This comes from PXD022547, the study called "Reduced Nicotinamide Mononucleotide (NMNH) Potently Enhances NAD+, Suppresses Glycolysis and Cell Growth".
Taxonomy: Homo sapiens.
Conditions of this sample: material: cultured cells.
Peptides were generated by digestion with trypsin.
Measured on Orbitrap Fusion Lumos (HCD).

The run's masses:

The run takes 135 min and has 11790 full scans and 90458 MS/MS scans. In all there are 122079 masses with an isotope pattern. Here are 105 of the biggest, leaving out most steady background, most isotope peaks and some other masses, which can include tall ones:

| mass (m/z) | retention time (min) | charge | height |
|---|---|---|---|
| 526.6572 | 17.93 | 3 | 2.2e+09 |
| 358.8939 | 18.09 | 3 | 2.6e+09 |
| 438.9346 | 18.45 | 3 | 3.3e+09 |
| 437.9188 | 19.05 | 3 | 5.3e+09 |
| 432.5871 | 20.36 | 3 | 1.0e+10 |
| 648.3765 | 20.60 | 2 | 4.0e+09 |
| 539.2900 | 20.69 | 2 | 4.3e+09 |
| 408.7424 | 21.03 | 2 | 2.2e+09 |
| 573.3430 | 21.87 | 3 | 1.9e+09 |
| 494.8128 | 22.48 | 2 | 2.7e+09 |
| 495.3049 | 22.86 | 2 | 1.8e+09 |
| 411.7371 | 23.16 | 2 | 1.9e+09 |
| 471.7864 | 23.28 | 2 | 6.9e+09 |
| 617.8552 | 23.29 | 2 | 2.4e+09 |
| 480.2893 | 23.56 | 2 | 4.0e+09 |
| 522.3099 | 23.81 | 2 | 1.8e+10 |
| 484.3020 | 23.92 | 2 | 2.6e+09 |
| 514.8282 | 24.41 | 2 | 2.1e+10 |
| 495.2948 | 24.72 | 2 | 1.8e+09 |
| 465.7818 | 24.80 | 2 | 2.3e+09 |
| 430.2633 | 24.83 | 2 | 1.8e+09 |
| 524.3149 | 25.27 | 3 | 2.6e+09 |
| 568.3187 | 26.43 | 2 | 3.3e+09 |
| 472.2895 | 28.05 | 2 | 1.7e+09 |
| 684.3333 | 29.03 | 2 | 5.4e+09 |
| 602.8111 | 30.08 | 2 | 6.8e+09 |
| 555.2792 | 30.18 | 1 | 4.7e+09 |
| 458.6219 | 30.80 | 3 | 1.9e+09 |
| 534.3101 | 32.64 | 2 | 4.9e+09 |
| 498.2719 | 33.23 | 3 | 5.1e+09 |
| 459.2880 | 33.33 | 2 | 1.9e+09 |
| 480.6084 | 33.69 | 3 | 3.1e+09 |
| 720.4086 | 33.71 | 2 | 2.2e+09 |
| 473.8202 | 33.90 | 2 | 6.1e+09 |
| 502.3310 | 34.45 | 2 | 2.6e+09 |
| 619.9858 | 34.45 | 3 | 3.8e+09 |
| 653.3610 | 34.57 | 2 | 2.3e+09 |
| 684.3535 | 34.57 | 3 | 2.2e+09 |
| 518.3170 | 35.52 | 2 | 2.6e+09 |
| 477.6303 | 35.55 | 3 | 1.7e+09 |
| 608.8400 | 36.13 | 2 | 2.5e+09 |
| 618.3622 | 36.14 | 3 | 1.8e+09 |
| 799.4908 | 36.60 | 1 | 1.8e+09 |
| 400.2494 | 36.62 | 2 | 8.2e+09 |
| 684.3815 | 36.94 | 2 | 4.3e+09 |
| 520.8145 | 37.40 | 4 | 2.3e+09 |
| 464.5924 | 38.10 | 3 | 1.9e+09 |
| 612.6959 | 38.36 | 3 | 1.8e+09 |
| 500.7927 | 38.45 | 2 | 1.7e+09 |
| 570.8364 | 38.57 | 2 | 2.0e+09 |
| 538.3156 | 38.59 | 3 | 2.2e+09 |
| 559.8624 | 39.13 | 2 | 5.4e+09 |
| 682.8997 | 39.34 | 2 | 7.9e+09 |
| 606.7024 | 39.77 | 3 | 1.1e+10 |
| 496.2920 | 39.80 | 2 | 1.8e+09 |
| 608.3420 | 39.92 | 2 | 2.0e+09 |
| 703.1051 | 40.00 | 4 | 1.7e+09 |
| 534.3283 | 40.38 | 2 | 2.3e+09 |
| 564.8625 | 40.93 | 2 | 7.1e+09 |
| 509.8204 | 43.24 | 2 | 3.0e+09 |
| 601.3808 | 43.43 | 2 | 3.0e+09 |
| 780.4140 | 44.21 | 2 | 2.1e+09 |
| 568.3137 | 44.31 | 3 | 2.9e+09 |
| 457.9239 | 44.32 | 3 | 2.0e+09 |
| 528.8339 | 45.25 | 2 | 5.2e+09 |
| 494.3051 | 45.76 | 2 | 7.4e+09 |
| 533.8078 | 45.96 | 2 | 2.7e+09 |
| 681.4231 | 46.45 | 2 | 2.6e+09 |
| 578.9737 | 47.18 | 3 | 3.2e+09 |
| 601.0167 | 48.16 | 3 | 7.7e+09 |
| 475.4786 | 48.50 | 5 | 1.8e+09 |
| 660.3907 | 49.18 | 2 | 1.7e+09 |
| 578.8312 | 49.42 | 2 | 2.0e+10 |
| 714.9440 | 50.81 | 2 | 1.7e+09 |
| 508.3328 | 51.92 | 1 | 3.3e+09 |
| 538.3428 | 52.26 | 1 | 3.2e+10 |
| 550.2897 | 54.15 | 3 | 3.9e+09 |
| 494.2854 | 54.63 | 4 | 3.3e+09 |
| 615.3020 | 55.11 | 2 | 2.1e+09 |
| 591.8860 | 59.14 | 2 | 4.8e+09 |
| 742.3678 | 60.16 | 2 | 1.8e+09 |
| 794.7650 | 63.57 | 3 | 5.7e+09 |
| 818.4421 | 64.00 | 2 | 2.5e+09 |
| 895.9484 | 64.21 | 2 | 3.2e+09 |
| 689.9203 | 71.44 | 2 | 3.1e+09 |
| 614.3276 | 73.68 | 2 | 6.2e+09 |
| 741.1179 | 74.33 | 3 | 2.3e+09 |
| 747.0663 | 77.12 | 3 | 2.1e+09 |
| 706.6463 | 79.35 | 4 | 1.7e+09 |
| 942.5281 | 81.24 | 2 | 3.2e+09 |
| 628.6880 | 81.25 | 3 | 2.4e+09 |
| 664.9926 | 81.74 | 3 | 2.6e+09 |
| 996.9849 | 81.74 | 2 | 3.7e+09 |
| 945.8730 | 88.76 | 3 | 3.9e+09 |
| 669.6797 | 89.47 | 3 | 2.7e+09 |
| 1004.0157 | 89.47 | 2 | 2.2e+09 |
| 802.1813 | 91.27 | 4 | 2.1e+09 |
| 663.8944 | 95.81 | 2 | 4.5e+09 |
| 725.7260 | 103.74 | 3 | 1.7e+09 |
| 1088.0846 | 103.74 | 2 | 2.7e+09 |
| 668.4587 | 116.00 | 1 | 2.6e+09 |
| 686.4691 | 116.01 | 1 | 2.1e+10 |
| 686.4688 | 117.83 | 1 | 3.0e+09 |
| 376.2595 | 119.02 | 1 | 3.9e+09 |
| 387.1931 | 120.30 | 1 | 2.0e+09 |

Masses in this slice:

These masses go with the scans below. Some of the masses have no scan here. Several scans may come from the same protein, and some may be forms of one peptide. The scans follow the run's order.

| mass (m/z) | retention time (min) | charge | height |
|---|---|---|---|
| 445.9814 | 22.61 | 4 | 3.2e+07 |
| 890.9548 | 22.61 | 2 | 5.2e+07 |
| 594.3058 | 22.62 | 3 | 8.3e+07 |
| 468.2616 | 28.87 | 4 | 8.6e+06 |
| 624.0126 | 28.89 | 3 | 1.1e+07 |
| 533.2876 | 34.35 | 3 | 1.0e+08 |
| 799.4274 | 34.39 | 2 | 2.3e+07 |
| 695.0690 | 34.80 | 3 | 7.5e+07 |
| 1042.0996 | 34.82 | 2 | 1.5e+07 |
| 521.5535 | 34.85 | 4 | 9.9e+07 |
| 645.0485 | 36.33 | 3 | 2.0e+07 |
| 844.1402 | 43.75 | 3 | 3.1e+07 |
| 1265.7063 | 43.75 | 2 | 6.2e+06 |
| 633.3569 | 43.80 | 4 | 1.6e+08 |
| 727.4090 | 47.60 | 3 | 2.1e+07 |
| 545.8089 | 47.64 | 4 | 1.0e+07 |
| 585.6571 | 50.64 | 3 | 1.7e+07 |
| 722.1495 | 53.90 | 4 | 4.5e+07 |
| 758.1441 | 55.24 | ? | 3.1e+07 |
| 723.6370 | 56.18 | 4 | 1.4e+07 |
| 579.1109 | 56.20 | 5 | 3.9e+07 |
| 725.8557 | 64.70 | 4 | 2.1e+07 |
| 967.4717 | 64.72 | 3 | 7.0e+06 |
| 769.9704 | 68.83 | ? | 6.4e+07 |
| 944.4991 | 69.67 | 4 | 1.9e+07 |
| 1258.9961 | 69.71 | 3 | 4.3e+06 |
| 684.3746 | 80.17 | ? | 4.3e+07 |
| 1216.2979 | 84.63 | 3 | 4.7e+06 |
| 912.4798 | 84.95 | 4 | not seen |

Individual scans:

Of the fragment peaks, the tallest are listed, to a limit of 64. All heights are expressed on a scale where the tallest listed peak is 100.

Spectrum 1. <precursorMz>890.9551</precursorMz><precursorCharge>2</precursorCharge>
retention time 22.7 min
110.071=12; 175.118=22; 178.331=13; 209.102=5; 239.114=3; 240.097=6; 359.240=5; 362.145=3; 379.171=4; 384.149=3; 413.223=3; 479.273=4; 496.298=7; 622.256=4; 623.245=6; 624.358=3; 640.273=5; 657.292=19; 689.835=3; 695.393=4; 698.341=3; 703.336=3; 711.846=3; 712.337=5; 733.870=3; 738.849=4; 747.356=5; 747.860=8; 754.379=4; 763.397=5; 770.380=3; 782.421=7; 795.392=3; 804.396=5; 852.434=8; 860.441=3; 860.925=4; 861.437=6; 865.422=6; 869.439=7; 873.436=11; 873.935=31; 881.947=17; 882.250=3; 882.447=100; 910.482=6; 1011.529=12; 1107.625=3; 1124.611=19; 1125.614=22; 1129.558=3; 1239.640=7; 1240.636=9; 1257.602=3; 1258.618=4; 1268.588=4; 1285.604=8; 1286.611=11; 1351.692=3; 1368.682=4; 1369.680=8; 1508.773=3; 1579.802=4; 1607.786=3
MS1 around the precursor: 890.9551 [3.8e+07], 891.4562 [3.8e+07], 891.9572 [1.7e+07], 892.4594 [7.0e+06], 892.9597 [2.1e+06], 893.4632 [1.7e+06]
Top hit: QQREDITQSAQHALR
Estimated confidence: high, 99%
Annotated peaks:
m/z 175.118: y_1 +R
m/z 359.240: y_3 +AL
m/z 496.298: y_4 +H
m/z 624.358: y_5 +Q
m/z 695.393: y_6 +A
m/z 782.421: y_7 +S
m/z 910.482: y_8 +Q
m/z 1011.529: y_9 +T
m/z 1124.611: y_10 +I
m/z 1239.640: y_11 +D
m/z 1368.682: y_12 +E
m/z 413.223: b_3 +QQR
m/z 657.292: b_5 +ED
m/z 770.380: b_6 +I
m/z 1285.604: b_11
m/z 747.356: b_13^2 +HA
m/z 479.273: y_4-NH3
m/z 754.379: y_13-NH3^2
m/z 239.114: b_2-H2O
m/z 240.097: b_2-NH3
m/z 1268.588: b_11-NH3
m/z 738.849: b_13-NH3^2
m/z 881.947: parent-H2O^2
m/z 882.447: parent-NH3^2
m/z 209.102: int(HA)
m/z 110.071: immonium H
m/z 747.860: b_13^2 13C
m/z 1125.614: y_10 13C
m/z 1240.636: y_11 13C
m/z 1286.611: b_11 13C

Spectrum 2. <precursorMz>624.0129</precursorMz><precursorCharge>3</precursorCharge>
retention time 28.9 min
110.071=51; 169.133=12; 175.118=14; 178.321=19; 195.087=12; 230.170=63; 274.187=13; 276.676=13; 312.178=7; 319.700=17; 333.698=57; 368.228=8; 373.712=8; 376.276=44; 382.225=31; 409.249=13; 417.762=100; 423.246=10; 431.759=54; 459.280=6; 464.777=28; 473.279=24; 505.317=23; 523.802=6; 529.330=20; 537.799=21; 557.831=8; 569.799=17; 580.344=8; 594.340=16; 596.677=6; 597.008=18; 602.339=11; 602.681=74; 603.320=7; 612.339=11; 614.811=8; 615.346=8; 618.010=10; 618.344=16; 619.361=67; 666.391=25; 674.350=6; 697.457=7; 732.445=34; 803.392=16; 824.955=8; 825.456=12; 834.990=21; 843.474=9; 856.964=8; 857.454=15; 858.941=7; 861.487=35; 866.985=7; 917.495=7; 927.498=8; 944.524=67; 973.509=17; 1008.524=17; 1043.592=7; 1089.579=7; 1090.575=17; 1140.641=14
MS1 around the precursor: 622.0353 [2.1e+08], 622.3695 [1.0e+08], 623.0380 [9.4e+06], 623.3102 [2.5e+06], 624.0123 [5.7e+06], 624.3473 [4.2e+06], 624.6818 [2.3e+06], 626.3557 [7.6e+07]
Top hit: HGK[+229.1629]NPVM[+15.9949]ELNEK[+229.1629]
Estimated confidence: high, 99%
Annotated peaks:
m/z 376.276: y_1 +K[+229.1629]
m/z 505.317: y_2 +E
m/z 619.361: y_3 +N
m/z 732.445: y_4 +L
m/z 861.487: y_5 +E
m/z 1008.524: y_6 +M[+15.9949]
m/z 866.985: y_11^2
m/z 195.087: b_2 +HG
m/z 276.676: b_3^2 +K[+229.1629]
m/z 666.391: b_4 +N
m/z 333.698: b_4^2
m/z 382.225: b_5^2 +P
m/z 431.759: b_6^2 +V
m/z 569.799: b_8^2 +M[+15.9949]E
m/z 602.339: y_3-NH3
m/z 843.474: y_5-H2O
m/z 944.524: y_6-CH4SO
m/z 1043.592: y_7-CH4SO
m/z 1089.579: y_7-H2O
m/z 1090.575: y_7-NH3
m/z 1140.641: y_8-CH4SO
m/z 834.990: y_11-CH4SO^2
m/z 373.712: b_5-NH3^2
m/z 423.246: b_6-NH3^2
m/z 674.350: b_10-H2O^2
m/z 602.681: parent-CH4SO^3
m/z 618.010: parent-H2O^3
m/z 618.344: parent-NH3^3
m/z 529.330: int(GK[+229.1629]N)
m/z 110.071: immonium H
m/z 230.170: tag ion

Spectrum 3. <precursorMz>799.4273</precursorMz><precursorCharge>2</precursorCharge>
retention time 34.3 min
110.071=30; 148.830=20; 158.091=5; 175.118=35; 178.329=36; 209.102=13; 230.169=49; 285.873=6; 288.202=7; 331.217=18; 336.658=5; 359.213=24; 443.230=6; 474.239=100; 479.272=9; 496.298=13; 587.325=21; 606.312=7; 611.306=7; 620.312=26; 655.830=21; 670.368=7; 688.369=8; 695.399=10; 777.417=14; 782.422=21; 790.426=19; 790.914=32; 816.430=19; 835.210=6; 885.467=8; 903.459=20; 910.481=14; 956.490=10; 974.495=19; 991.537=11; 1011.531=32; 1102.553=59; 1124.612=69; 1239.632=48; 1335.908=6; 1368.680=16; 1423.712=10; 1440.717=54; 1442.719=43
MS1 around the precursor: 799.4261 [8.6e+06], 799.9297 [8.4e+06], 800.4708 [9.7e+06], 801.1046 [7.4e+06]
Compared with scan 1, the neutral mass is about 183.06 Da lighter. Shared peaks include that scan's y_1, y_4, y_6, y_7, y_8, y_9 and y_10. Moved by the same mass, divided by the ion's charge: that scan's b_5 to 474.239 (b_2 here), b_6 to 587.325 (b_3 here), b_11 to 1102.553 (b_8 here), b_13^2 to 655.830 (b_10^2 here).
Top hit: [+229.1629]-EDITQSAQHALR
Estimated confidence: high, 99%
Annotated peaks:
m/z 175.118: y_1 +R
m/z 288.202: y_2 +L
m/z 496.298: y_4 +HA
m/z 695.399: y_6 +AQ
m/z 782.422: y_7 +S
m/z 910.481: y_8 +Q
m/z 1011.531: y_9 +T
m/z 1124.612: y_10 +I
m/z 359.213: b_1 +[+229.1629]-E
m/z 474.239: b_2 +D
m/z 587.325: b_3 +I
m/z 688.369: b_4 +T
m/z 816.430: b_5 +Q
m/z 903.459: b_6 +S
m/z 974.495: b_7 +A
m/z 1102.553: b_8 +Q
m/z 620.312: b_9^2 +H
m/z 655.830: b_10^2 +A
m/z 158.091: y_1-NH3
m/z 479.272: y_4-NH3
m/z 670.368: b_4-H2O
m/z 956.490: b_7-H2O
m/z 611.306: b_9-H2O^2
m/z 331.217: a_1
m/z 790.426: parent-H2O^2
m/z 790.914: parent-NH3^2
m/z 209.102: int(HA)
m/z 110.071: immonium H
m/z 230.169: tag ion

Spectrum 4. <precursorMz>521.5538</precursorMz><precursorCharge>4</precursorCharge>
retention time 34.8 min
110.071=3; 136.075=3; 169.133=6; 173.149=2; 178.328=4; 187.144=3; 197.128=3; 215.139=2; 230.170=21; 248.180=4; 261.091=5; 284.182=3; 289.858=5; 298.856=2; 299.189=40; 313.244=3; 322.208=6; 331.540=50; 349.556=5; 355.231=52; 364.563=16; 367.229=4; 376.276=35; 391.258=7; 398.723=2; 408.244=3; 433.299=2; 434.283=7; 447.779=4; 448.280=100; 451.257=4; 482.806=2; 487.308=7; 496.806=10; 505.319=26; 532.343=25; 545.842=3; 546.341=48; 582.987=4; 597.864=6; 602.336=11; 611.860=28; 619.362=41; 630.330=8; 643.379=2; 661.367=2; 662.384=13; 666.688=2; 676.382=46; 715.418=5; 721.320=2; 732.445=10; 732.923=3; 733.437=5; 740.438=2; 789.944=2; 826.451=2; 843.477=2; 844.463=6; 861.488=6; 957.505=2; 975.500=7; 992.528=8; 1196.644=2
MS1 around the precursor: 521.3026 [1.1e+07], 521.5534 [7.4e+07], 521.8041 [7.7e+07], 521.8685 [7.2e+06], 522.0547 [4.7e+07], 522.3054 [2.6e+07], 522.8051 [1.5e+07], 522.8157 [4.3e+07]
Relative to scan 2, the neutral mass is about 213.17 Da heavier. The peaks in common include that scan's y_1, y_2, y_3, y_4 and y_5. Moved by the same mass, divided by the ion's charge: scan 2's b_8^2 to 676.382.
Top hit: [+229.1629]-HGK[+229.1629]NPVMELNEK[+229.1629]
Estimated confidence: high, 99%
Annotated peaks:
m/z 376.276: y_1 +K[+229.1629]
m/z 505.319: y_2 +E
m/z 619.362: y_3 +N
m/z 732.445: y_4 +L
m/z 861.488: y_5 +E
m/z 992.528: y_6 +M
m/z 367.229: b_1 +[+229.1629]-H
m/z 391.258: b_3^2 +GK[+229.1629]
m/z 448.280: b_4^2 +N
m/z 299.189: b_4^3
m/z 496.806: b_5^2 +P
m/z 331.540: b_5^3
m/z 546.341: b_6^2 +V
m/z 364.563: b_6^3
m/z 611.860: b_7^2 +M
m/z 408.244: b_7^3
m/z 676.382: b_8^2 +E
m/z 451.257: b_8^3
m/z 732.923: b_9^2 +L
m/z 789.944: b_10^2 +N
m/z 487.308: y_2-H2O
m/z 602.336: y_3-NH3
m/z 715.418: y_4-NH3
m/z 843.477: y_5-H2O
m/z 844.463: y_5-NH3
m/z 975.500: y_6-NH3
m/z 169.133: int(PV-CO)
m/z 197.128: int(PV)
m/z 261.091: int(ME)
m/z 110.071: immonium H
m/z 230.170: tag ion

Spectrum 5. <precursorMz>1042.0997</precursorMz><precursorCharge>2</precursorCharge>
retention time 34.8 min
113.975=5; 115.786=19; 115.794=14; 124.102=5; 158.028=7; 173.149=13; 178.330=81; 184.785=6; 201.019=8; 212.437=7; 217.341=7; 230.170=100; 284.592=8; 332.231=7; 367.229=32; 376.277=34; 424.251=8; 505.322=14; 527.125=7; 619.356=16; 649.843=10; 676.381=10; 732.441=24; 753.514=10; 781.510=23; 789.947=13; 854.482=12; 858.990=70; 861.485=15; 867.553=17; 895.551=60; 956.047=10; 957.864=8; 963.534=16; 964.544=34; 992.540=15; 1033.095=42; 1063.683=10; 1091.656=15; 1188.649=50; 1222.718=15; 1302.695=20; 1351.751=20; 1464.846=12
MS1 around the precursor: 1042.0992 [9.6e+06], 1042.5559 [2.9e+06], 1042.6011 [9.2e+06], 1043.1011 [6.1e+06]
The same neutral mass as scan 4, at another charge and at about the same time. Shared peaks include scan 4's b_8^2, b_10^2, y_1, y_2, y_3, y_4, y_5 and y_6.
Top hit: [+229.1629]-HGK[+229.1629]NPVMELNEK[+229.1629]
Estimated confidence: high, 99%
Annotated peaks:
m/z 376.277: y_1 +K[+229.1629]
m/z 505.322: y_2 +E
m/z 619.356: y_3 +N
m/z 732.441: y_4 +L
m/z 861.485: y_5 +E
m/z 992.540: y_6 +M
m/z 1188.649: y_8 +PV
m/z 1302.695: y_9 +N
m/z 858.990: y_11^2 +GK[+229.1629]
m/z 367.229: b_1 +[+229.1629]-H
m/z 424.251: b_2 +G
m/z 781.510: b_3 +K[+229.1629]
m/z 895.551: b_4 +N
m/z 1091.656: b_6 +PV
m/z 1222.718: b_7 +M
m/z 1351.751: b_8 +E
m/z 676.381: b_8^2
m/z 1464.846: b_9 +L
m/z 789.947: b_10^2 +N
m/z 854.482: b_11^2 +E
m/z 753.514: a_3
m/z 867.553: a_4
m/z 1063.683: a_6
m/z 1033.095: parent-H2O^2
m/z 230.170: tag ion

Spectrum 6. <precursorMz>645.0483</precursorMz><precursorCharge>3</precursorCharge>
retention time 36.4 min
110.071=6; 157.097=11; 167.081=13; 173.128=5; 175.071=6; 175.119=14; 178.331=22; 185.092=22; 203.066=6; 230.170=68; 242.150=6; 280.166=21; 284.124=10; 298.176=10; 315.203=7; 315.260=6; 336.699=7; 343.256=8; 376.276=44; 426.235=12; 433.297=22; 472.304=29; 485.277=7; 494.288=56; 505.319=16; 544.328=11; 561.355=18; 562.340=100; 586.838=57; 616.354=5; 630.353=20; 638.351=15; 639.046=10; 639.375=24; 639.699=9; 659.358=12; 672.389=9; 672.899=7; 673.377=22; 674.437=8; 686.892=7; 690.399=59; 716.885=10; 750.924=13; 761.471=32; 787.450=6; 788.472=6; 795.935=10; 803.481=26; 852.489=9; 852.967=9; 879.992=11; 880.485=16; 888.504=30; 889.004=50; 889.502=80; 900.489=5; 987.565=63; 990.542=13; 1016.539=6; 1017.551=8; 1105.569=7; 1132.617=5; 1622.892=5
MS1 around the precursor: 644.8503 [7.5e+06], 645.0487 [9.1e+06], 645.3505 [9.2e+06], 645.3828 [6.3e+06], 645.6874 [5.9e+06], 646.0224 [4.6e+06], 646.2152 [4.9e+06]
Top hit: [+229.1629]-LQK[+229.1629]DNDSLQGK[+229.1629]
Estimated confidence: high, 99%
Annotated peaks:
m/z 376.276: y_1 +K[+229.1629]
m/z 433.297: y_2 +G
m/z 561.355: y_3 +Q
m/z 674.437: y_4 +L
m/z 761.471: y_5 +S
m/z 990.542: y_7 +ND
m/z 1105.569: y_8 +D
m/z 343.256: b_1 +[+229.1629]-L
m/z 472.304: b_4^2 +QK[+229.1629]D
m/z 586.838: b_6^2 +ND
m/z 630.353: b_7^2 +S
m/z 686.892: b_8^2 +L
m/z 750.924: b_9^2 +Q
m/z 544.328: y_3-NH3
m/z 315.260: a_1
m/z 639.046: parent-H2O^3
m/z 639.375: parent-NH3^3
m/z 230.170: tag ion

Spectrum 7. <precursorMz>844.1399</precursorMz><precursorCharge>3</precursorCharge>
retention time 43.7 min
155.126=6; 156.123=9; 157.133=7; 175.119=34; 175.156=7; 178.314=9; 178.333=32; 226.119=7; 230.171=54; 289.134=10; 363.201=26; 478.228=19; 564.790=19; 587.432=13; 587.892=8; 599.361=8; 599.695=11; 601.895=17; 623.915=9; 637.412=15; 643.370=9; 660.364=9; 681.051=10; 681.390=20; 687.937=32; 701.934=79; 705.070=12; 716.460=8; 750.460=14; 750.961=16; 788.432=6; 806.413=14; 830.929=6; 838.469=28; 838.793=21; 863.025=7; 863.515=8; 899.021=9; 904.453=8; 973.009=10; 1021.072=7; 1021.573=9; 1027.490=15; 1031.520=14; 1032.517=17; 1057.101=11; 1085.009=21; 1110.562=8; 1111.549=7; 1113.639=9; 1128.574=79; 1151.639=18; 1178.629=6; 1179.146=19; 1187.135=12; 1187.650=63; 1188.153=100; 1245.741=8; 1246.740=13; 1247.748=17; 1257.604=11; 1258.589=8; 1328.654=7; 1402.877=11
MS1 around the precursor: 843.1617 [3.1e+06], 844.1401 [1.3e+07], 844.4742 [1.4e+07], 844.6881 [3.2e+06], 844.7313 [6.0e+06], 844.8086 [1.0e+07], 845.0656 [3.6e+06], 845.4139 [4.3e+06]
Top hit: [+229.1629]-K[+229.1629]EEK[+229.1629]AEPPQAMNALMR
Estimated confidence: high, 99%
Annotated peaks:
m/z 175.119: y_1 +R
m/z 806.413: y_7
m/z 1031.520: y_9 +PQ
m/z 1128.574: y_10 +P
m/z 564.790: y_10^2
m/z 1257.604: y_11 +E
m/z 1328.654: y_12 +A
m/z 587.432: b_1 +[+229.1629]-K[+229.1629]
m/z 601.895: b_4^2 +EEK[+229.1629]
m/z 637.412: b_5^2 +A
m/z 1402.877: b_6 +E
m/z 701.934: b_6^2
m/z 750.460: b_7^2 +P
m/z 863.025: b_9^2 +PQ
m/z 1021.072: b_12^2 +AMN
m/z 289.134: y_2-NH3
m/z 1111.549: y_10-NH3
m/z 838.469: parent-NH3^3
m/z 230.171: tag ion
m/z 750.961: b_7^2 13C
m/z 1021.573: b_12^2 13C
m/z 1032.517: y_9 13C

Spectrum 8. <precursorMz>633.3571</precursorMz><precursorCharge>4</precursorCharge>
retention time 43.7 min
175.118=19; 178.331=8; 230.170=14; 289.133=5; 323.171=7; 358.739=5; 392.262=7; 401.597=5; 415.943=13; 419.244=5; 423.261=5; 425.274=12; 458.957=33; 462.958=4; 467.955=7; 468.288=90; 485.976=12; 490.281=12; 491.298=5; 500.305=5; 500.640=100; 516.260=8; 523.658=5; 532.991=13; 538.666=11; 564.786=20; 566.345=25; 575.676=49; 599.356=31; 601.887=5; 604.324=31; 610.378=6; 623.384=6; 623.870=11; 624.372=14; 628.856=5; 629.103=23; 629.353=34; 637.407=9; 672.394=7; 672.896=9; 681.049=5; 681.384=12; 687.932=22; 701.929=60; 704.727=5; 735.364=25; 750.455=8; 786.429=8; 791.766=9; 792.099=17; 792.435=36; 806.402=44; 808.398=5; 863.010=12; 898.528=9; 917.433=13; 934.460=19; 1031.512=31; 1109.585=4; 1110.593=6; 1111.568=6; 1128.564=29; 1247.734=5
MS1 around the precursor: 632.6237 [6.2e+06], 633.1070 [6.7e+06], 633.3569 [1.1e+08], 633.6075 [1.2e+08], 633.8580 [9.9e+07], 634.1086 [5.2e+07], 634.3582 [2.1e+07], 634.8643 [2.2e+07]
The same neutral mass as scan 7, at another charge and at about the same time. Recurring here: that scan's b_6^2, b_7^2, b_9^2, y_1, y_7, y_9, y_10 and y_10^2.
Top hit: [+229.1629]-K[+229.1629]EEK[+229.1629]AEPPQAMNALMR
Estimated confidence: high, 99%
Annotated peaks:
m/z 175.118: y_1 +R
m/z 419.244: y_3 +LM
m/z 490.281: y_4 +A
m/z 604.324: y_5 +N
m/z 735.364: y_6 +M
m/z 806.402: y_7 +A
m/z 934.460: y_8 +Q
m/z 1031.512: y_9 +P
m/z 516.260: y_9^2
m/z 1128.564: y_10 +P
m/z 564.786: y_10^2
m/z 358.739: b_2^2 +[+229.1629]-K[+229.1629]E
m/z 423.261: b_3^2 +E
m/z 601.887: b_4^2 +K[+229.1629]
m/z 401.597: b_4^3
m/z 637.407: b_5^2 +A
m/z 425.274: b_5^3
m/z 701.929: b_6^2 +E
m/z 468.288: b_6^3
m/z 750.455: b_7^2 +P
m/z 500.640: b_7^3
m/z 532.991: b_8^3 +P
m/z 863.010: b_9^2 +Q
m/z 575.676: b_9^3
m/z 898.528: b_10^2 +A
m/z 599.356: b_10^3
m/z 681.049: b_12^3 +MN
m/z 704.727: b_13^3 +A
m/z 289.133: y_2-NH3
m/z 917.433: y_8-NH3
m/z 628.856: parent-H2O^4
m/z 629.103: parent-NH3^4
m/z 323.171: int(PPQ)
m/z 230.170: tag ion
m/z 629.353: parent-NH3^4 13C

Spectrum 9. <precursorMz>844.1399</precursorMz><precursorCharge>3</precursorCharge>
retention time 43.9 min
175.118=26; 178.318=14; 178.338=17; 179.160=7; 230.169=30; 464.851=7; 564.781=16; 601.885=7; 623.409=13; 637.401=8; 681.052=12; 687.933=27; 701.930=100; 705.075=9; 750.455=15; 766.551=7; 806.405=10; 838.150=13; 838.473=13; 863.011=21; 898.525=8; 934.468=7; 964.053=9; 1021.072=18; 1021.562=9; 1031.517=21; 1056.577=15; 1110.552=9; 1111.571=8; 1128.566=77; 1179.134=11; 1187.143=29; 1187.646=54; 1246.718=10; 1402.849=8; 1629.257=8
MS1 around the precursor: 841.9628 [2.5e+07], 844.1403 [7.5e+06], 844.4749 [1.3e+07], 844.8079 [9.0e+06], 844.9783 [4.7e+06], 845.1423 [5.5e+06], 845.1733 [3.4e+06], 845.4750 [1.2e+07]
Same precursor as scan 7 and at about the same time. The peaks in common include scan 7's b_7^2, b_9^2, b_12^2, y_1, y_7, y_9, y_10 and y_10^2.
Top hit: [+229.1629]-K[+229.1629]EEK[+229.1629]AEPPQAMNALMR
Estimated confidence: high, 99%
Annotated peaks:
m/z 175.118: y_1 +R
m/z 806.405: y_7
m/z 934.468: y_8 +Q
m/z 1031.517: y_9 +P
m/z 1128.566: y_10 +P
m/z 564.781: y_10^2
m/z 601.885: b_4^2
m/z 637.401: b_5^2 +A
m/z 1402.849: b_6 +E
m/z 701.930: b_6^2
m/z 750.455: b_7^2 +P
m/z 863.011: b_9^2 +PQ
m/z 898.525: b_10^2 +A
m/z 964.053: b_11^2 +M
m/z 1021.072: b_12^2 +N
m/z 1056.577: b_13^2 +A
m/z 838.150: parent-H2O^3
m/z 838.473: parent-NH3^3
m/z 230.169: tag ion

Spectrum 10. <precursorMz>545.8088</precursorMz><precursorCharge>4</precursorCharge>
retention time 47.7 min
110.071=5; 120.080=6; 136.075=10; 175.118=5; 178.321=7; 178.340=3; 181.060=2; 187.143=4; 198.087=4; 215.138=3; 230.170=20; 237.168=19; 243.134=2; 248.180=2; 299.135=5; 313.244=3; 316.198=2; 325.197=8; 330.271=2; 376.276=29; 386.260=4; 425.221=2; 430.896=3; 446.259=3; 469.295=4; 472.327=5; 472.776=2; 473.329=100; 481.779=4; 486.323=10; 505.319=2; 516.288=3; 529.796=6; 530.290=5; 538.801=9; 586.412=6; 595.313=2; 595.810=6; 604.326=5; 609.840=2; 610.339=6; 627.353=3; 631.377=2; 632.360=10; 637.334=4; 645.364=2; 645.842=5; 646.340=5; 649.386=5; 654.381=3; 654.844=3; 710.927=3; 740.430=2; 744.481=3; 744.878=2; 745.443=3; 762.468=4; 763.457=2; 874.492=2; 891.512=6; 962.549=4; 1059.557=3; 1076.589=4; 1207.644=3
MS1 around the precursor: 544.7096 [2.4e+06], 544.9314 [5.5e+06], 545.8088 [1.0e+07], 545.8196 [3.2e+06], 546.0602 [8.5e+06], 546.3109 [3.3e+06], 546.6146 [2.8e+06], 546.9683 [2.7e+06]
Top hit: QK[+229.1629]YLEANMTQSALPK[+229.1629]
Estimated confidence: high, 99%
Annotated peaks:
m/z 376.276: y_1 +K[+229.1629]
m/z 473.329: y_2 +P
m/z 237.168: y_2^2
m/z 586.412: y_3 +L
m/z 744.481: y_5 +SA
m/z 609.840: y_9^2
m/z 486.323: b_2 +QK[+229.1629]
m/z 649.386: b_3 +Y
m/z 325.197: b_3^2
m/z 762.468: b_4 +L
m/z 891.512: b_5 +E
m/z 446.259: b_5^2
m/z 962.549: b_6 +A
m/z 481.779: b_6^2
m/z 1076.589: b_7 +N
m/z 538.801: b_7^2
m/z 1207.644: b_8 +M
m/z 604.326: b_8^2
m/z 654.844: b_9^2 +T
m/z 469.295: b_2-NH3
m/z 631.377: b_3-H2O
m/z 632.360: b_3-NH3
m/z 745.443: b_4-NH3
m/z 874.492: b_5-NH3
m/z 472.776: b_6-H2O^2
m/z 1059.557: b_7-NH3
m/z 529.796: b_7-H2O^2
m/z 530.290: b_7-NH3^2
m/z 595.313: b_8-H2O^2
m/z 595.810: b_8-NH3^2
m/z 645.842: b_9-H2O^2
m/z 215.138: int(LE-CO)
m/z 243.134: int(LE)
m/z 763.457: int(K[+229.1629]YLE)
m/z 136.075: immonium Y
m/z 230.170: tag ion
m/z 646.340: b_9-H2O^2 13C

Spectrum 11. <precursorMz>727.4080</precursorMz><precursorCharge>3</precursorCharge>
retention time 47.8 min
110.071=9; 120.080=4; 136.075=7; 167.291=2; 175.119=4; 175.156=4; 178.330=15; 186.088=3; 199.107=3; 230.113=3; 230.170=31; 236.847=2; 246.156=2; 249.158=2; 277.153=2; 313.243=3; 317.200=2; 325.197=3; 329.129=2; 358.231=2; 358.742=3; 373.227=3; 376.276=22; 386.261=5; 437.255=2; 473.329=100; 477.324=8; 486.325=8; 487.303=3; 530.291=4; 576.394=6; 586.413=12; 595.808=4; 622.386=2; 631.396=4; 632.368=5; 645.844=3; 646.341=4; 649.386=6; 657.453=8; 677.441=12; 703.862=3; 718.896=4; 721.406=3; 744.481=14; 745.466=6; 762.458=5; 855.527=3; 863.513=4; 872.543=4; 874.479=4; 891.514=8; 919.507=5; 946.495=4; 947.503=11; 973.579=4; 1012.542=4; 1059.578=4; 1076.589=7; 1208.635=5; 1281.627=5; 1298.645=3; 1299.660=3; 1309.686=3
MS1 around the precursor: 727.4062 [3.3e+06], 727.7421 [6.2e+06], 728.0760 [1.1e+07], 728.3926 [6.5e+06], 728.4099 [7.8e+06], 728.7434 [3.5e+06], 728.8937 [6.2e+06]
The same neutral mass as scan 10, in a different charge state and at about the same time. Shared peaks include that scan's b_3, b_3^2, b_5, b_7, y_1, y_2, y_3 and y_5.
Top hit: QK[+229.1629]YLEANMTQSALPK[+229.1629]
Estimated confidence: high, 99%
Annotated peaks:
m/z 376.276: y_1 +K[+229.1629]
m/z 473.329: y_2 +P
m/z 586.413: y_3 +L
m/z 657.453: y_4 +A
m/z 744.481: y_5 +S
m/z 872.543: y_6 +Q
m/z 973.579: y_7 +T
m/z 487.303: y_7^2
m/z 486.325: b_2 +QK[+229.1629]
m/z 649.386: b_3 +Y
m/z 325.197: b_3^2
m/z 891.514: b_5 +LE
m/z 1076.589: b_7 +AN
m/z 632.368: b_3-NH3
m/z 373.227: b_4-NH3^2
m/z 874.479: b_5-NH3
m/z 437.255: b_5-H2O^2
m/z 1059.578: b_7-NH3
m/z 530.291: b_7-NH3^2
m/z 595.808: b_8-NH3^2
m/z 645.844: b_9-H2O^2
m/z 646.341: b_9-NH3^2
m/z 863.513: a_5
m/z 721.406: parent-H2O^3
m/z 186.088: int(AN)
m/z 230.113: int(TQ)
m/z 249.158: int(YL-CO)
m/z 277.153: int(YL)
m/z 136.075: immonium Y
m/z 230.170: tag ion

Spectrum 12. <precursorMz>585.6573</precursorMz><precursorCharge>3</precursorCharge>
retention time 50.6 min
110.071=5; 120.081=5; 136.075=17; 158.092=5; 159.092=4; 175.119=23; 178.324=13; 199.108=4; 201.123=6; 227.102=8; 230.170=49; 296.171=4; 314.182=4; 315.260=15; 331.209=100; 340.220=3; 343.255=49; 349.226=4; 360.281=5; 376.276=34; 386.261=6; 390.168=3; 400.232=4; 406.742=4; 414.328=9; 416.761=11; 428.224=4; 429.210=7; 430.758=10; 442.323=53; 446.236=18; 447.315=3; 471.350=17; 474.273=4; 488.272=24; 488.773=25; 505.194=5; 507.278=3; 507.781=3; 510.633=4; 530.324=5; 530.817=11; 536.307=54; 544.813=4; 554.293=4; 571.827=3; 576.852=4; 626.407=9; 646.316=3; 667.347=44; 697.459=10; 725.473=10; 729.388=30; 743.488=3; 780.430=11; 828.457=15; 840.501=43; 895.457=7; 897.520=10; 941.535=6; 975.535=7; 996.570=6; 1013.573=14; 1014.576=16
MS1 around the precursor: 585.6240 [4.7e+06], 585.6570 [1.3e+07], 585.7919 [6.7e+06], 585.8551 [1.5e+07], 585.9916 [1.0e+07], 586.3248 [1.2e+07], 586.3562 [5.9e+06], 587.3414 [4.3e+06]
Top hit: LK[+229.1629]PEYDIMC[+57.0215]K[+229.1629]
Estimated confidence: high, 99%
Annotated peaks:
m/z 376.276: y_1 +K[+229.1629]
m/z 536.307: y_2 +C[+57.0215]
m/z 667.347: y_3 +M
m/z 780.430: y_4 +I
m/z 895.457: y_5 +D
m/z 471.350: b_2 +LK[+229.1629]
m/z 349.226: b_4^2 +PE
m/z 430.758: b_5^2 +Y
m/z 975.535: b_6 +D
m/z 488.272: b_6^2
m/z 544.813: b_7^2 +I
m/z 340.220: b_4-H2O^2
m/z 390.168: int(PEY)
m/z 505.194: int(PEYD)
m/z 136.075: immonium Y
m/z 230.170: tag ion
m/z 488.773: b_6^2 13C

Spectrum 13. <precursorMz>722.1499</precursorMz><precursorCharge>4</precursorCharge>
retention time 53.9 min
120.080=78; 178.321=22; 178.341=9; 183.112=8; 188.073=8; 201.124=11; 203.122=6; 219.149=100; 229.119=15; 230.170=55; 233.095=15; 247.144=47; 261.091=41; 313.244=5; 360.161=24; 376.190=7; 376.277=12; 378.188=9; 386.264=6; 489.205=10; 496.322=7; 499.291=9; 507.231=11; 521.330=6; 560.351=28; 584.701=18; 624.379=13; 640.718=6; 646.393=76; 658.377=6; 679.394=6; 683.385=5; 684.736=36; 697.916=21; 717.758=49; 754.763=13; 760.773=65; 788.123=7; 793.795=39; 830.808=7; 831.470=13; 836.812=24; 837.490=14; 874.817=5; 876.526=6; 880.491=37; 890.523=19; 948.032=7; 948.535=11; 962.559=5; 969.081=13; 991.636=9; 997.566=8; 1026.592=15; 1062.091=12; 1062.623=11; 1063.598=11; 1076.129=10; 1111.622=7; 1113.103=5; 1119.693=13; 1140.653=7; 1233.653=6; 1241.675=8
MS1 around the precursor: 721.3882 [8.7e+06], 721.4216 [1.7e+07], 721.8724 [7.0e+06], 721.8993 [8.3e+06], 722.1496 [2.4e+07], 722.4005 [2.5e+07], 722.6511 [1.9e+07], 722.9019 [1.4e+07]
Top hit: FVMEVEVDGQK[+229.1629]FQGAGSNK[+229.1629]K[+229.1629]
Estimated confidence: high, 99%
Annotated peaks:
m/z 376.277: y_1 +K[+229.1629]
m/z 991.636: y_5
m/z 496.322: y_5^2
m/z 1119.693: y_7 +GA
m/z 560.351: y_7^2
m/z 624.379: y_8^2 +Q
m/z 697.916: y_9^2 +F
m/z 584.701: y_10^3 +K[+229.1629]
m/z 969.081: y_12^2 +GQ
m/z 646.393: y_12^3
m/z 1026.592: y_13^2 +D
m/z 684.736: y_13^3
m/z 1076.129: y_14^2 +V
m/z 717.758: y_14^3
m/z 1140.653: y_15^2 +E
m/z 760.773: y_15^3
m/z 793.795: y_16^3 +V
m/z 836.812: y_17^3 +E
m/z 880.491: y_18^3 +M
m/z 247.144: b_2 +FV
m/z 378.188: b_3 +M
m/z 507.231: b_4 +E
m/z 219.149: a_2
m/z 201.124: int(EV-CO)
m/z 229.119: int(EV)
m/z 233.095: int(ME-CO)
m/z 261.091: int(ME)
m/z 360.161: int(VME)
m/z 489.205: int(MEVE)
m/z 658.377: int(DGQK[+229.1629])
m/z 120.080: immonium F
m/z 230.170: tag ion

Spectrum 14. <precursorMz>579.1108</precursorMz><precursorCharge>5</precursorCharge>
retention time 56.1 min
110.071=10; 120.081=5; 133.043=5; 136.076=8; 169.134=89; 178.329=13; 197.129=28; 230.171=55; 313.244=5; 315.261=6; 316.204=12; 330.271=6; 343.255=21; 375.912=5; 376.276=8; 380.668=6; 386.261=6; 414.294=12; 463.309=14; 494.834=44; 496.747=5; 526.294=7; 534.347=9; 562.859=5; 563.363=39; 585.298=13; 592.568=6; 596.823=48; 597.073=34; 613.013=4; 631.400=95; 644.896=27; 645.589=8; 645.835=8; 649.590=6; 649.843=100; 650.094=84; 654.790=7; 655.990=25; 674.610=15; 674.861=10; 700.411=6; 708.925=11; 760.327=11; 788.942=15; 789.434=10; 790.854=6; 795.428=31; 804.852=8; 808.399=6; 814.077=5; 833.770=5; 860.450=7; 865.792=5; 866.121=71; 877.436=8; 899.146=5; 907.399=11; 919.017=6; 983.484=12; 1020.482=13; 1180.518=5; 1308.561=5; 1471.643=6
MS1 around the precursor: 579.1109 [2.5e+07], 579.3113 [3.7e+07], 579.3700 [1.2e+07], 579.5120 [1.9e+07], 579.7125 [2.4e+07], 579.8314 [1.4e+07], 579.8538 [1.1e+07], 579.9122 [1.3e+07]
Top hit: VPVPDERFDFLC[+57.0215]QYHK[+229.1629]PASK[+229.1629]
Estimated confidence: high, 99%
Annotated peaks:
m/z 376.276: y_1 +K[+229.1629]
m/z 463.309: y_2 +S
m/z 534.347: y_3 +A
m/z 631.400: y_4 +P
m/z 316.204: y_4^2
m/z 494.834: y_5^2 +K[+229.1629]
m/z 563.363: y_6^2 +H
m/z 375.912: y_6^3
m/z 644.896: y_7^2 +Y
m/z 708.925: y_8^2 +Q
m/z 788.942: y_9^2 +C[+57.0215]
m/z 526.294: y_9^3
m/z 919.017: y_11^2 +FL
m/z 613.013: y_11^3
m/z 795.428: y_15^3
m/z 833.770: y_16^3 +D
m/z 866.121: y_17^3 +P
m/z 899.146: y_18^3 +V
m/z 197.129: b_2 +VP
m/z 700.411: y_8-NH3^2
m/z 169.134: a_2
m/z 760.327: int(PDERFD)
m/z 110.071: immonium H
m/z 120.081: immonium F
m/z 133.043: immonium C(cam)
m/z 136.076: immonium Y
m/z 230.171: tag ion

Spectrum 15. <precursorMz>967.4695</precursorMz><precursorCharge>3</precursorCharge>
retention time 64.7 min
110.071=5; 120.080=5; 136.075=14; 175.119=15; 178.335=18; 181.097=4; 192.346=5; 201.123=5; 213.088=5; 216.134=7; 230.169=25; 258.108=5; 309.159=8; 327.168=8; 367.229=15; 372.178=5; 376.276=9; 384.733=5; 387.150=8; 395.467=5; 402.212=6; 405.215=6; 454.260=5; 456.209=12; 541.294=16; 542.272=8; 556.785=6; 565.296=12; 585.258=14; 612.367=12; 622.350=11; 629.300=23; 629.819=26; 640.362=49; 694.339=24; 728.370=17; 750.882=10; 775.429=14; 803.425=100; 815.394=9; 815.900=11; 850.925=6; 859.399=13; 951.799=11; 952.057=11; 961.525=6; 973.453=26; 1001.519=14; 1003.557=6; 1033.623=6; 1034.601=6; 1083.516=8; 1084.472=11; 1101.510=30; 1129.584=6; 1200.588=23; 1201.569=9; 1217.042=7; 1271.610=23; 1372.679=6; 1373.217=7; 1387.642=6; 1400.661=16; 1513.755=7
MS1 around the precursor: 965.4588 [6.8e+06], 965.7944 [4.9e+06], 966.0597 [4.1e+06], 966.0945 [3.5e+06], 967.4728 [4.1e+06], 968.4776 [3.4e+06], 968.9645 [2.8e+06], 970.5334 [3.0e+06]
Top hit: [+229.1629]-HSSVYPTQEELEAVQNMVSHTER
Estimated confidence: high, 99%
Annotated peaks:
m/z 175.119: y_1 +R
m/z 405.215: y_3 +TE
m/z 542.272: y_4 +H
m/z 629.300: y_5 +S
m/z 728.370: y_6 +V
m/z 859.399: y_7 +M
m/z 973.453: y_8 +N
m/z 1101.510: y_9 +Q
m/z 1200.588: y_10 +V
m/z 1271.610: y_11 +A
m/z 1400.661: y_12 +E
m/z 1513.755: y_13 +L
m/z 367.229: b_1 +[+229.1629]-H
m/z 454.260: b_2 +S
m/z 541.294: b_3 +S
m/z 640.362: b_4 +V
m/z 803.425: b_5 +Y
m/z 402.212: b_5^2
m/z 1001.519: b_7 +PT
m/z 1129.584: b_8 +Q
m/z 565.296: b_8^2
m/z 629.819: b_9^2 +E
m/z 694.339: b_10^2 +E
m/z 750.882: b_11^2 +L
m/z 815.394: b_12^2 +E
m/z 850.925: b_13^2 +A
m/z 1083.516: y_9-H2O
m/z 1084.472: y_9-NH3
m/z 622.350: b_4-H2O
m/z 556.785: b_8-NH3^2
m/z 612.367: a_4
m/z 775.429: a_5
m/z 258.108: int(QE)
m/z 327.168: int(PTQ)
m/z 372.178: int(EEL)
m/z 387.150: int(QEE)
m/z 456.209: int(PTQE)
m/z 110.071: immonium H
m/z 136.075: immonium Y
m/z 230.169: tag ion
m/z 815.900: b_12^2 13C

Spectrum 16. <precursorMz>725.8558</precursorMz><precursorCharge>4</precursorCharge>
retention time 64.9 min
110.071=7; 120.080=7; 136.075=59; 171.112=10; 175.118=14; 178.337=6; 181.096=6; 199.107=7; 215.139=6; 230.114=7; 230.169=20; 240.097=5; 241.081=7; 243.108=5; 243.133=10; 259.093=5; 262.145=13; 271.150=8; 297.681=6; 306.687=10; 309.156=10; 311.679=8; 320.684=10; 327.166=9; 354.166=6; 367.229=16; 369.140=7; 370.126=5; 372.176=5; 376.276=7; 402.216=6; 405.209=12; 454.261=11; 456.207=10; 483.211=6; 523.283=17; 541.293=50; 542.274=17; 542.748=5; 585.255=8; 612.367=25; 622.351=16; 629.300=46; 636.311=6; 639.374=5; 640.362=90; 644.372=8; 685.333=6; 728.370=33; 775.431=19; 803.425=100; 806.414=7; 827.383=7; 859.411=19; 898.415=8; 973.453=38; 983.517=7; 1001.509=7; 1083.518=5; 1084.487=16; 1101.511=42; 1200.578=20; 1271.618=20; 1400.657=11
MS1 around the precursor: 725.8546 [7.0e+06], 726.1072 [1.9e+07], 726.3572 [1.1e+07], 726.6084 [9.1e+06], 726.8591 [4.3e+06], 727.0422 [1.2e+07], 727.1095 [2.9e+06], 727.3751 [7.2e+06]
Same neutral mass as scan 15, at another charge and at about the same time. Shared peaks include that scan's y_5, y_6, y_7, y_8, y_9, y_10, y_11 and y_12.
Top hit: [+229.1629]-HSSVYPTQEELEAVQNMVSHTER
Estimated confidence: high, 99%
Annotated peaks:
m/z 175.118: y_1 +R
m/z 405.209: y_3 +TE
m/z 629.300: y_5 +SH
m/z 728.370: y_6 +V
m/z 859.411: y_7 +M
m/z 973.453: y_8 +N
m/z 1101.511: y_9 +Q
m/z 1200.578: y_10 +V
m/z 1271.618: y_11 +A
m/z 636.311: y_11^2
m/z 1400.657: y_12 +E
m/z 367.229: b_1 +[+229.1629]-H
m/z 454.261: b_2 +S
m/z 541.293: b_3 +S
m/z 271.150: b_3^2
m/z 640.362: b_4 +V
m/z 320.684: b_4^2
m/z 803.425: b_5 +Y
m/z 402.216: b_5^2
m/z 1084.487: y_9-NH3
m/z 542.748: y_9-NH3^2
m/z 523.283: b_3-H2O
m/z 262.145: b_3-H2O^2
m/z 622.351: b_4-H2O
m/z 311.679: b_4-H2O^2
m/z 983.517: b_7-H2O
m/z 685.333: b_10-H2O^2
m/z 612.367: a_4
m/z 775.431: a_5
m/z 171.112: int(AV)
m/z 181.096: int(PT-H2O)
m/z 199.107: int(PT)
m/z 215.139: int(EL-CO)
m/z 230.114: int(TQ)
m/z 241.081: int(EE-H2O)
m/z 243.108: int(QN)
m/z 243.133: int(EL)
m/z 259.093: int(EE)
m/z 309.156: int(PTQ-H2O)
m/z 327.166: int(PTQ)
m/z 354.166: int(EEL-H2O)
m/z 372.176: int(EEL)
m/z 456.207: int(PTQE)
m/z 585.255: int(PTQEE)
m/z 110.071: immonium H
m/z 136.075: immonium Y
m/z 230.169: tag ion

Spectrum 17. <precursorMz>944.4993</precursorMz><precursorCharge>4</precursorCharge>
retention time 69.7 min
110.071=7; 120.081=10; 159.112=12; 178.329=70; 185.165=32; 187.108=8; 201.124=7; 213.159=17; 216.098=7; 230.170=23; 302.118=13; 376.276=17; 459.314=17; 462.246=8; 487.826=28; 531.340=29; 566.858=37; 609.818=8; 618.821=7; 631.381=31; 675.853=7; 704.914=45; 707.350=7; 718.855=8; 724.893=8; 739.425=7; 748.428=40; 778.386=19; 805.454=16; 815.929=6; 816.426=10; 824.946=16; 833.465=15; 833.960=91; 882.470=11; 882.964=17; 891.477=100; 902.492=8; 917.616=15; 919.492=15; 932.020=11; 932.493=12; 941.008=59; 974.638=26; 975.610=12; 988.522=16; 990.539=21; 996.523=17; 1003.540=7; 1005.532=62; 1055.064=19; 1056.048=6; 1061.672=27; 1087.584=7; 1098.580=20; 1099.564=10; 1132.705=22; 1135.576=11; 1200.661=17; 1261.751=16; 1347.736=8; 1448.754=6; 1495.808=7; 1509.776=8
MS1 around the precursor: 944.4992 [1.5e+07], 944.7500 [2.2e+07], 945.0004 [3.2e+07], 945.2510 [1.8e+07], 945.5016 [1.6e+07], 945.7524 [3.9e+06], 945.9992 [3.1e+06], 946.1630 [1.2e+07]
Top hit: LVSQTGPVHAPIFTMSVEVDGNSFEASGPSK[+229.1629]K[+229.1629]
Estimated confidence: high, 99%
Annotated peaks:
m/z 376.276: y_1 +K[+229.1629]
m/z 917.616: y_4 +PSK[+229.1629]
m/z 459.314: y_4^2
m/z 974.638: y_5 +G
m/z 487.826: y_5^2
m/z 1061.672: y_6 +S
m/z 531.340: y_6^2
m/z 1132.705: y_7 +A
m/z 566.858: y_7^2
m/z 1261.751: y_8 +E
m/z 631.381: y_8^2
m/z 704.914: y_9^2 +F
m/z 748.428: y_10^2 +S
m/z 805.454: y_11^2 +N
m/z 833.960: y_12^2 +G
m/z 891.477: y_13^2 +D
m/z 941.008: y_14^2 +V
m/z 1005.532: y_15^2 +E
m/z 1055.064: y_16^2 +V
m/z 1098.580: y_17^2 +S
m/z 213.159: b_2 +LV
m/z 919.492: b_9
m/z 990.539: b_10 +A
m/z 1087.584: b_11 +P
m/z 1200.661: b_12 +I
m/z 1347.736: b_13 +F
m/z 724.893: b_14^2 +T
m/z 739.425: y_10-H2O^2
m/z 824.946: y_12-H2O^2
m/z 882.470: y_13-H2O^2
m/z 882.964: y_13-NH3^2
m/z 932.493: y_14-NH3^2
m/z 996.523: y_15-H2O^2
m/z 988.522: b_19-H2O^2
m/z 185.165: a_2
m/z 159.112: int(VS-CO)
m/z 187.108: int(VS)
m/z 216.098: int(SQ)
m/z 110.071: immonium H
m/z 120.081: immonium F
m/z 230.170: tag ion

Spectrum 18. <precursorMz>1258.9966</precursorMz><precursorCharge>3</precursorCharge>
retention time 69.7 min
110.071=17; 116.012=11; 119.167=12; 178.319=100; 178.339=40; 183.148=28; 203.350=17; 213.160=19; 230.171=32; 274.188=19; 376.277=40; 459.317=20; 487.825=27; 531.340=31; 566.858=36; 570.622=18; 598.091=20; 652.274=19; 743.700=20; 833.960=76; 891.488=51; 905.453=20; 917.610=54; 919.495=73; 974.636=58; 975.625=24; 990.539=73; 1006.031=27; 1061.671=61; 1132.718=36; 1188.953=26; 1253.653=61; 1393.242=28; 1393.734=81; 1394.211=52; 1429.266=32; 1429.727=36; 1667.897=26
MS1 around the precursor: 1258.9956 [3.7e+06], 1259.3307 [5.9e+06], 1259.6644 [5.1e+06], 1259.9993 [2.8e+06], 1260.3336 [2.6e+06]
Same neutral mass as scan 17, at another charge and at about the same time. The peaks in common include that scan's y_5, y_5^2, y_6, y_6^2, y_7, y_7^2, y_12^2 and y_13^2.
Top hit: LVSQTGPVHAPIFTMSVEVDGNSFEASGPSK[+229.1629]K[+229.1629]
Estimated confidence: fairly high, 90%
Annotated peaks:
m/z 376.277: y_1 +K[+229.1629]
m/z 917.610: y_4 +PSK[+229.1629]
m/z 459.317: y_4^2
m/z 974.636: y_5 +G
m/z 487.825: y_5^2
m/z 1061.671: y_6 +S
m/z 531.340: y_6^2
m/z 1132.718: y_7 +A
m/z 566.858: y_7^2
m/z 833.960: y_12^2
m/z 891.488: y_13^2 +D
m/z 1393.242: y_22^2
m/z 213.160: b_2 +LV
m/z 919.495: b_9
m/z 990.539: b_10 +A
m/z 110.071: immonium H
m/z 230.171: tag ion
m/z 1393.734: y_22^2 13C

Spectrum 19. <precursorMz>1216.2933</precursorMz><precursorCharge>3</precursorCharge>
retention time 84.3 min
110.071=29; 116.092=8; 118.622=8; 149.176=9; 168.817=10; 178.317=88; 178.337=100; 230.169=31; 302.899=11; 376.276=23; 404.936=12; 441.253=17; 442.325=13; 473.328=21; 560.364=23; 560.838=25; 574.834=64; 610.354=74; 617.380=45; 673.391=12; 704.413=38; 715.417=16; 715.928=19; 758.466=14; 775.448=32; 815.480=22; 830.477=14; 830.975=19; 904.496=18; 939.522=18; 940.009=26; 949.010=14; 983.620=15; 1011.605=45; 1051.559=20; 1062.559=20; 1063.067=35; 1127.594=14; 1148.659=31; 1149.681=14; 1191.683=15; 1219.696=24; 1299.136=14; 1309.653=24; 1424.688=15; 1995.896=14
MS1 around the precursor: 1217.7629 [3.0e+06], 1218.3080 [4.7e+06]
Top hit: [+229.1629]-LVSQTGPVHAPIFTMSVEVDGNSFEASGPSK[+229.1629]
Estimated confidence: high, 99%
Annotated peaks:
m/z 376.276: y_1 +K[+229.1629]
m/z 560.364: y_3 +PS
m/z 617.380: y_4 +G
m/z 704.413: y_5 +S
m/z 775.448: y_6 +A
m/z 904.496: y_7 +E
m/z 1051.559: y_8 +F
m/z 1309.653: y_11 +GNS
m/z 1424.688: y_12 +D
m/z 442.325: b_2 +[+229.1629]-LV
m/z 758.466: b_5 +SQT
m/z 815.480: b_6 +G
m/z 1011.605: b_8 +PV
m/z 1148.659: b_9 +H
m/z 574.834: b_9^2
m/z 1219.696: b_10 +A
m/z 610.354: b_10^2
m/z 715.417: b_12^2 +PI
m/z 1062.559: b_18^2
m/z 830.477: b_14-H2O^2
m/z 830.975: b_14-NH3^2
m/z 939.522: b_16-H2O^2
m/z 940.009: b_16-NH3^2
m/z 110.071: immonium H
m/z 230.169: tag ion
m/z 1063.067: b_18^2 13C

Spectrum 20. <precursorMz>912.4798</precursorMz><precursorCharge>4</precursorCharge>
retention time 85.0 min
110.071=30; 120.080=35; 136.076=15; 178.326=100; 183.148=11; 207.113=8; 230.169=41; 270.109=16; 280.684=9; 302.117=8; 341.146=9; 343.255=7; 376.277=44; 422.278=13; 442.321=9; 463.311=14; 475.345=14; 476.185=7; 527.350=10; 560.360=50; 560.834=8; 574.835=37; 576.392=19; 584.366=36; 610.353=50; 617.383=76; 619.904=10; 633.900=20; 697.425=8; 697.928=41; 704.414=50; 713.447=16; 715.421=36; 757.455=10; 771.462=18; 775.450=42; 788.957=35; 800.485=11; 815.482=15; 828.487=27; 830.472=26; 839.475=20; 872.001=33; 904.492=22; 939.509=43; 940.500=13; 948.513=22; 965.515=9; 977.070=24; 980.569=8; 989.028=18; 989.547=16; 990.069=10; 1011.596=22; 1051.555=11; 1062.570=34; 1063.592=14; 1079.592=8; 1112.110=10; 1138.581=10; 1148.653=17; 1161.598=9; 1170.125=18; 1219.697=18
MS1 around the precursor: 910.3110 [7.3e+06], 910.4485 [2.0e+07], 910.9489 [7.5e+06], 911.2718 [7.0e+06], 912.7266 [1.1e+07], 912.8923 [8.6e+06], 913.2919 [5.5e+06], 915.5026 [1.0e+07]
Same neutral mass as scan 19, in a different charge state. The peaks in common include that scan's b_18^2, y_1, y_3, y_4, y_5, y_6, y_7 and y_8.
Top hit: [+229.1629]-LVSQTGPVHAPIFTMSVEVDGNSFEASGPSK[+229.1629]
Estimated confidence: high, 99%
Annotated peaks:
m/z 376.277: y_1 +K[+229.1629]
m/z 463.311: y_2 +S
m/z 560.360: y_3 +P
m/z 280.684: y_3^2
m/z 617.383: y_4 +G
m/z 704.414: y_5 +S
m/z 775.450: y_6 +A
m/z 904.492: y_7 +E
m/z 1051.555: y_8 +F
m/z 1138.581: y_9 +S
m/z 343.255: b_1 +[+229.1629]-L
m/z 442.321: b_2 +V
m/z 815.482: b_6
m/z 1011.596: b_8 +PV
m/z 1148.653: b_9 +H
m/z 574.835: b_9^2
m/z 1219.697: b_10 +A
m/z 610.353: b_10^2
m/z 715.421: b_12^2 +PI
m/z 788.957: b_13^2 +F
m/z 839.475: b_14^2 +T
m/z 948.513: b_16^2 +MS
m/z 1062.570: b_18^2 +VE
m/z 1112.110: b_19^2 +V
m/z 830.472: b_14-H2O^2
m/z 939.509: b_16-H2O^2
m/z 989.547: b_17-NH3^2
m/z 110.071: immonium H
m/z 120.080: immonium F
m/z 230.169: tag ion

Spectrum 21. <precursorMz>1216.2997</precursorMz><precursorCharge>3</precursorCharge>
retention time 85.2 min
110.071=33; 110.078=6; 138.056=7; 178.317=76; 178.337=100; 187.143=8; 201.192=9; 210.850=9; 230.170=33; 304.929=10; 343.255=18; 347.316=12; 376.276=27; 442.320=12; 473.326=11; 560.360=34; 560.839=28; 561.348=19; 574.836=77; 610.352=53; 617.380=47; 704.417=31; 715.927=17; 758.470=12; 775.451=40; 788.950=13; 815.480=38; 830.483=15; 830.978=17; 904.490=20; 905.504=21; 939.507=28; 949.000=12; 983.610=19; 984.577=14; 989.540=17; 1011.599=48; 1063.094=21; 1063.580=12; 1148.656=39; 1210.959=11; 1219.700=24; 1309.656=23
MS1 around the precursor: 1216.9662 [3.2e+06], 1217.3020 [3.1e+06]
Same neutral mass as scan 20, in a different charge state and at about the same time. Recurring here: that scan's b_10^2, b_13^2, y_1, y_3, y_4, y_5, y_6 and y_7.
Top hit: [+229.1629]-LVSQTGPVHAPIFTMSVEVDGNSFEASGPSK[+229.1629]
Estimated confidence: high, 99%
Annotated peaks:
m/z 376.276: y_1 +K[+229.1629]
m/z 560.360: y_3 +PS
m/z 617.380: y_4 +G
m/z 704.417: y_5 +S
m/z 775.451: y_6 +A
m/z 904.490: y_7 +E
m/z 1309.656: y_11
m/z 343.255: b_1 +[+229.1629]-L
m/z 442.320: b_2 +V
m/z 758.470: b_5 +SQT
m/z 815.480: b_6 +G
m/z 1011.599: b_8 +PV
m/z 1148.656: b_9 +H
m/z 574.836: b_9^2
m/z 1219.700: b_10 +A
m/z 610.352: b_10^2
m/z 788.950: b_13^2 +PIF
m/z 830.483: b_14-H2O^2
m/z 939.507: b_16-H2O^2
m/z 989.540: b_17-NH3^2
m/z 983.610: a_8
m/z 110.071: immonium H
m/z 230.170: tag ion
m/z 830.978: b_14-H2O^2 13C

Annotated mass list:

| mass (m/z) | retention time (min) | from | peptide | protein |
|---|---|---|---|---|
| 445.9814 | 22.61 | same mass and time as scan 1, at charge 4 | QQREDITQSAQHALR | ILF3 |
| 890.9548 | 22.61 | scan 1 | QQREDITQSAQHALR | ILF3 |
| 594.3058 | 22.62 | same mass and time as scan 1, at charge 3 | QQREDITQSAQHALR | ILF3 |
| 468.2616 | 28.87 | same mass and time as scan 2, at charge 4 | HGK[+229.1629]NPVM[+15.9949]ELNEK[+229.1629] | ILF3 |
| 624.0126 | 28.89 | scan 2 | HGK[+229.1629]NPVM[+15.9949]ELNEK[+229.1629] | ILF3 |
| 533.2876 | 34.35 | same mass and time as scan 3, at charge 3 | [+229.1629]-EDITQSAQHALR | ILF3 |
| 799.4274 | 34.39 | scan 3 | [+229.1629]-EDITQSAQHALR | ILF3 |
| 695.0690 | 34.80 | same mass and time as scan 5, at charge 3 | [+229.1629]-HGK[+229.1629]NPVMELNEK[+229.1629] | ILF3 |
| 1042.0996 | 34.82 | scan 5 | [+229.1629]-HGK[+229.1629]NPVMELNEK[+229.1629] | ILF3 |
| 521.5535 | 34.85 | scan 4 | [+229.1629]-HGK[+229.1629]NPVMELNEK[+229.1629] | ILF3 |
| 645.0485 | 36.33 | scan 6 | [+229.1629]-LQK[+229.1629]DNDSLQGK[+229.1629] | RABEP1 |
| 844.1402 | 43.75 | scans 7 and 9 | [+229.1629]-K[+229.1629]EEK[+229.1629]AEPPQAMNALMR | ILF3 |
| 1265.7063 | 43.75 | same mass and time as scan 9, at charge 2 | [+229.1629]-K[+229.1629]EEK[+229.1629]AEPPQAMNALMR | ILF3 |
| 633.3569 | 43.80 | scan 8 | [+229.1629]-K[+229.1629]EEK[+229.1629]AEPPQAMNALMR | ILF3 |
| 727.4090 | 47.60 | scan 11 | QK[+229.1629]YLEANMTQSALPK[+229.1629] | OLA1 |
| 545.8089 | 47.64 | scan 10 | QK[+229.1629]YLEANMTQSALPK[+229.1629] | OLA1 |
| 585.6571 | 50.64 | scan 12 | LK[+229.1629]PEYDIMC[+57.0215]K[+229.1629] | OLA1 |
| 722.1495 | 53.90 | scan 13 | FVMEVEVDGQK[+229.1629]FQGAGSNK[+229.1629]K[+229.1629] | ILF3 |
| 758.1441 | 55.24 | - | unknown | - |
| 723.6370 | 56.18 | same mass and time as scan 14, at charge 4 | VPVPDERFDFLC[+57.0215]QYHK[+229.1629]PASK[+229.1629] | OLA1 |
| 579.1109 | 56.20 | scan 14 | VPVPDERFDFLC[+57.0215]QYHK[+229.1629]PASK[+229.1629] | OLA1 |
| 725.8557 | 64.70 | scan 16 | [+229.1629]-HSSVYPTQEELEAVQNMVSHTER | ILF3 |
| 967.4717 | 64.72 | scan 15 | [+229.1629]-HSSVYPTQEELEAVQNMVSHTER | ILF3 |
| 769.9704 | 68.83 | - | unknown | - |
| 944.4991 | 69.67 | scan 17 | LVSQTGPVHAPIFTMSVEVDGNSFEASGPSK[+229.1629]K[+229.1629] | ILF3 |
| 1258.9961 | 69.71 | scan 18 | LVSQTGPVHAPIFTMSVEVDGNSFEASGPSK[+229.1629]K[+229.1629] | ILF3 |
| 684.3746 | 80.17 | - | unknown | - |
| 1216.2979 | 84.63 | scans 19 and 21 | [+229.1629]-LVSQTGPVHAPIFTMSVEVDGNSFEASGPSK[+229.1629] | ILF3 |
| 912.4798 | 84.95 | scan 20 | [+229.1629]-LVSQTGPVHAPIFTMSVEVDGNSFEASGPSK[+229.1629] | ILF3 |

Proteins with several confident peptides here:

- Scans 1, 2, 3, 4, 5, 7, 8, 9, 13, 15, 16, 17, 18, 19, 20 and 21: 8 peptides of Interleukin enhancer-binding factor 3 (ILF3, Q12906). These scans cover residues 18-40, 309-323, 393-408, 420-451, 524-535 and 555-574 of its 894 residues.
- Scans 10, 11, 12 and 14: 3 peptides of Obg-like ATPase 1 (OLA1, Q9NTK5). These scans cover residues 64-83, 179-188 and 280-294 of its 396 residues.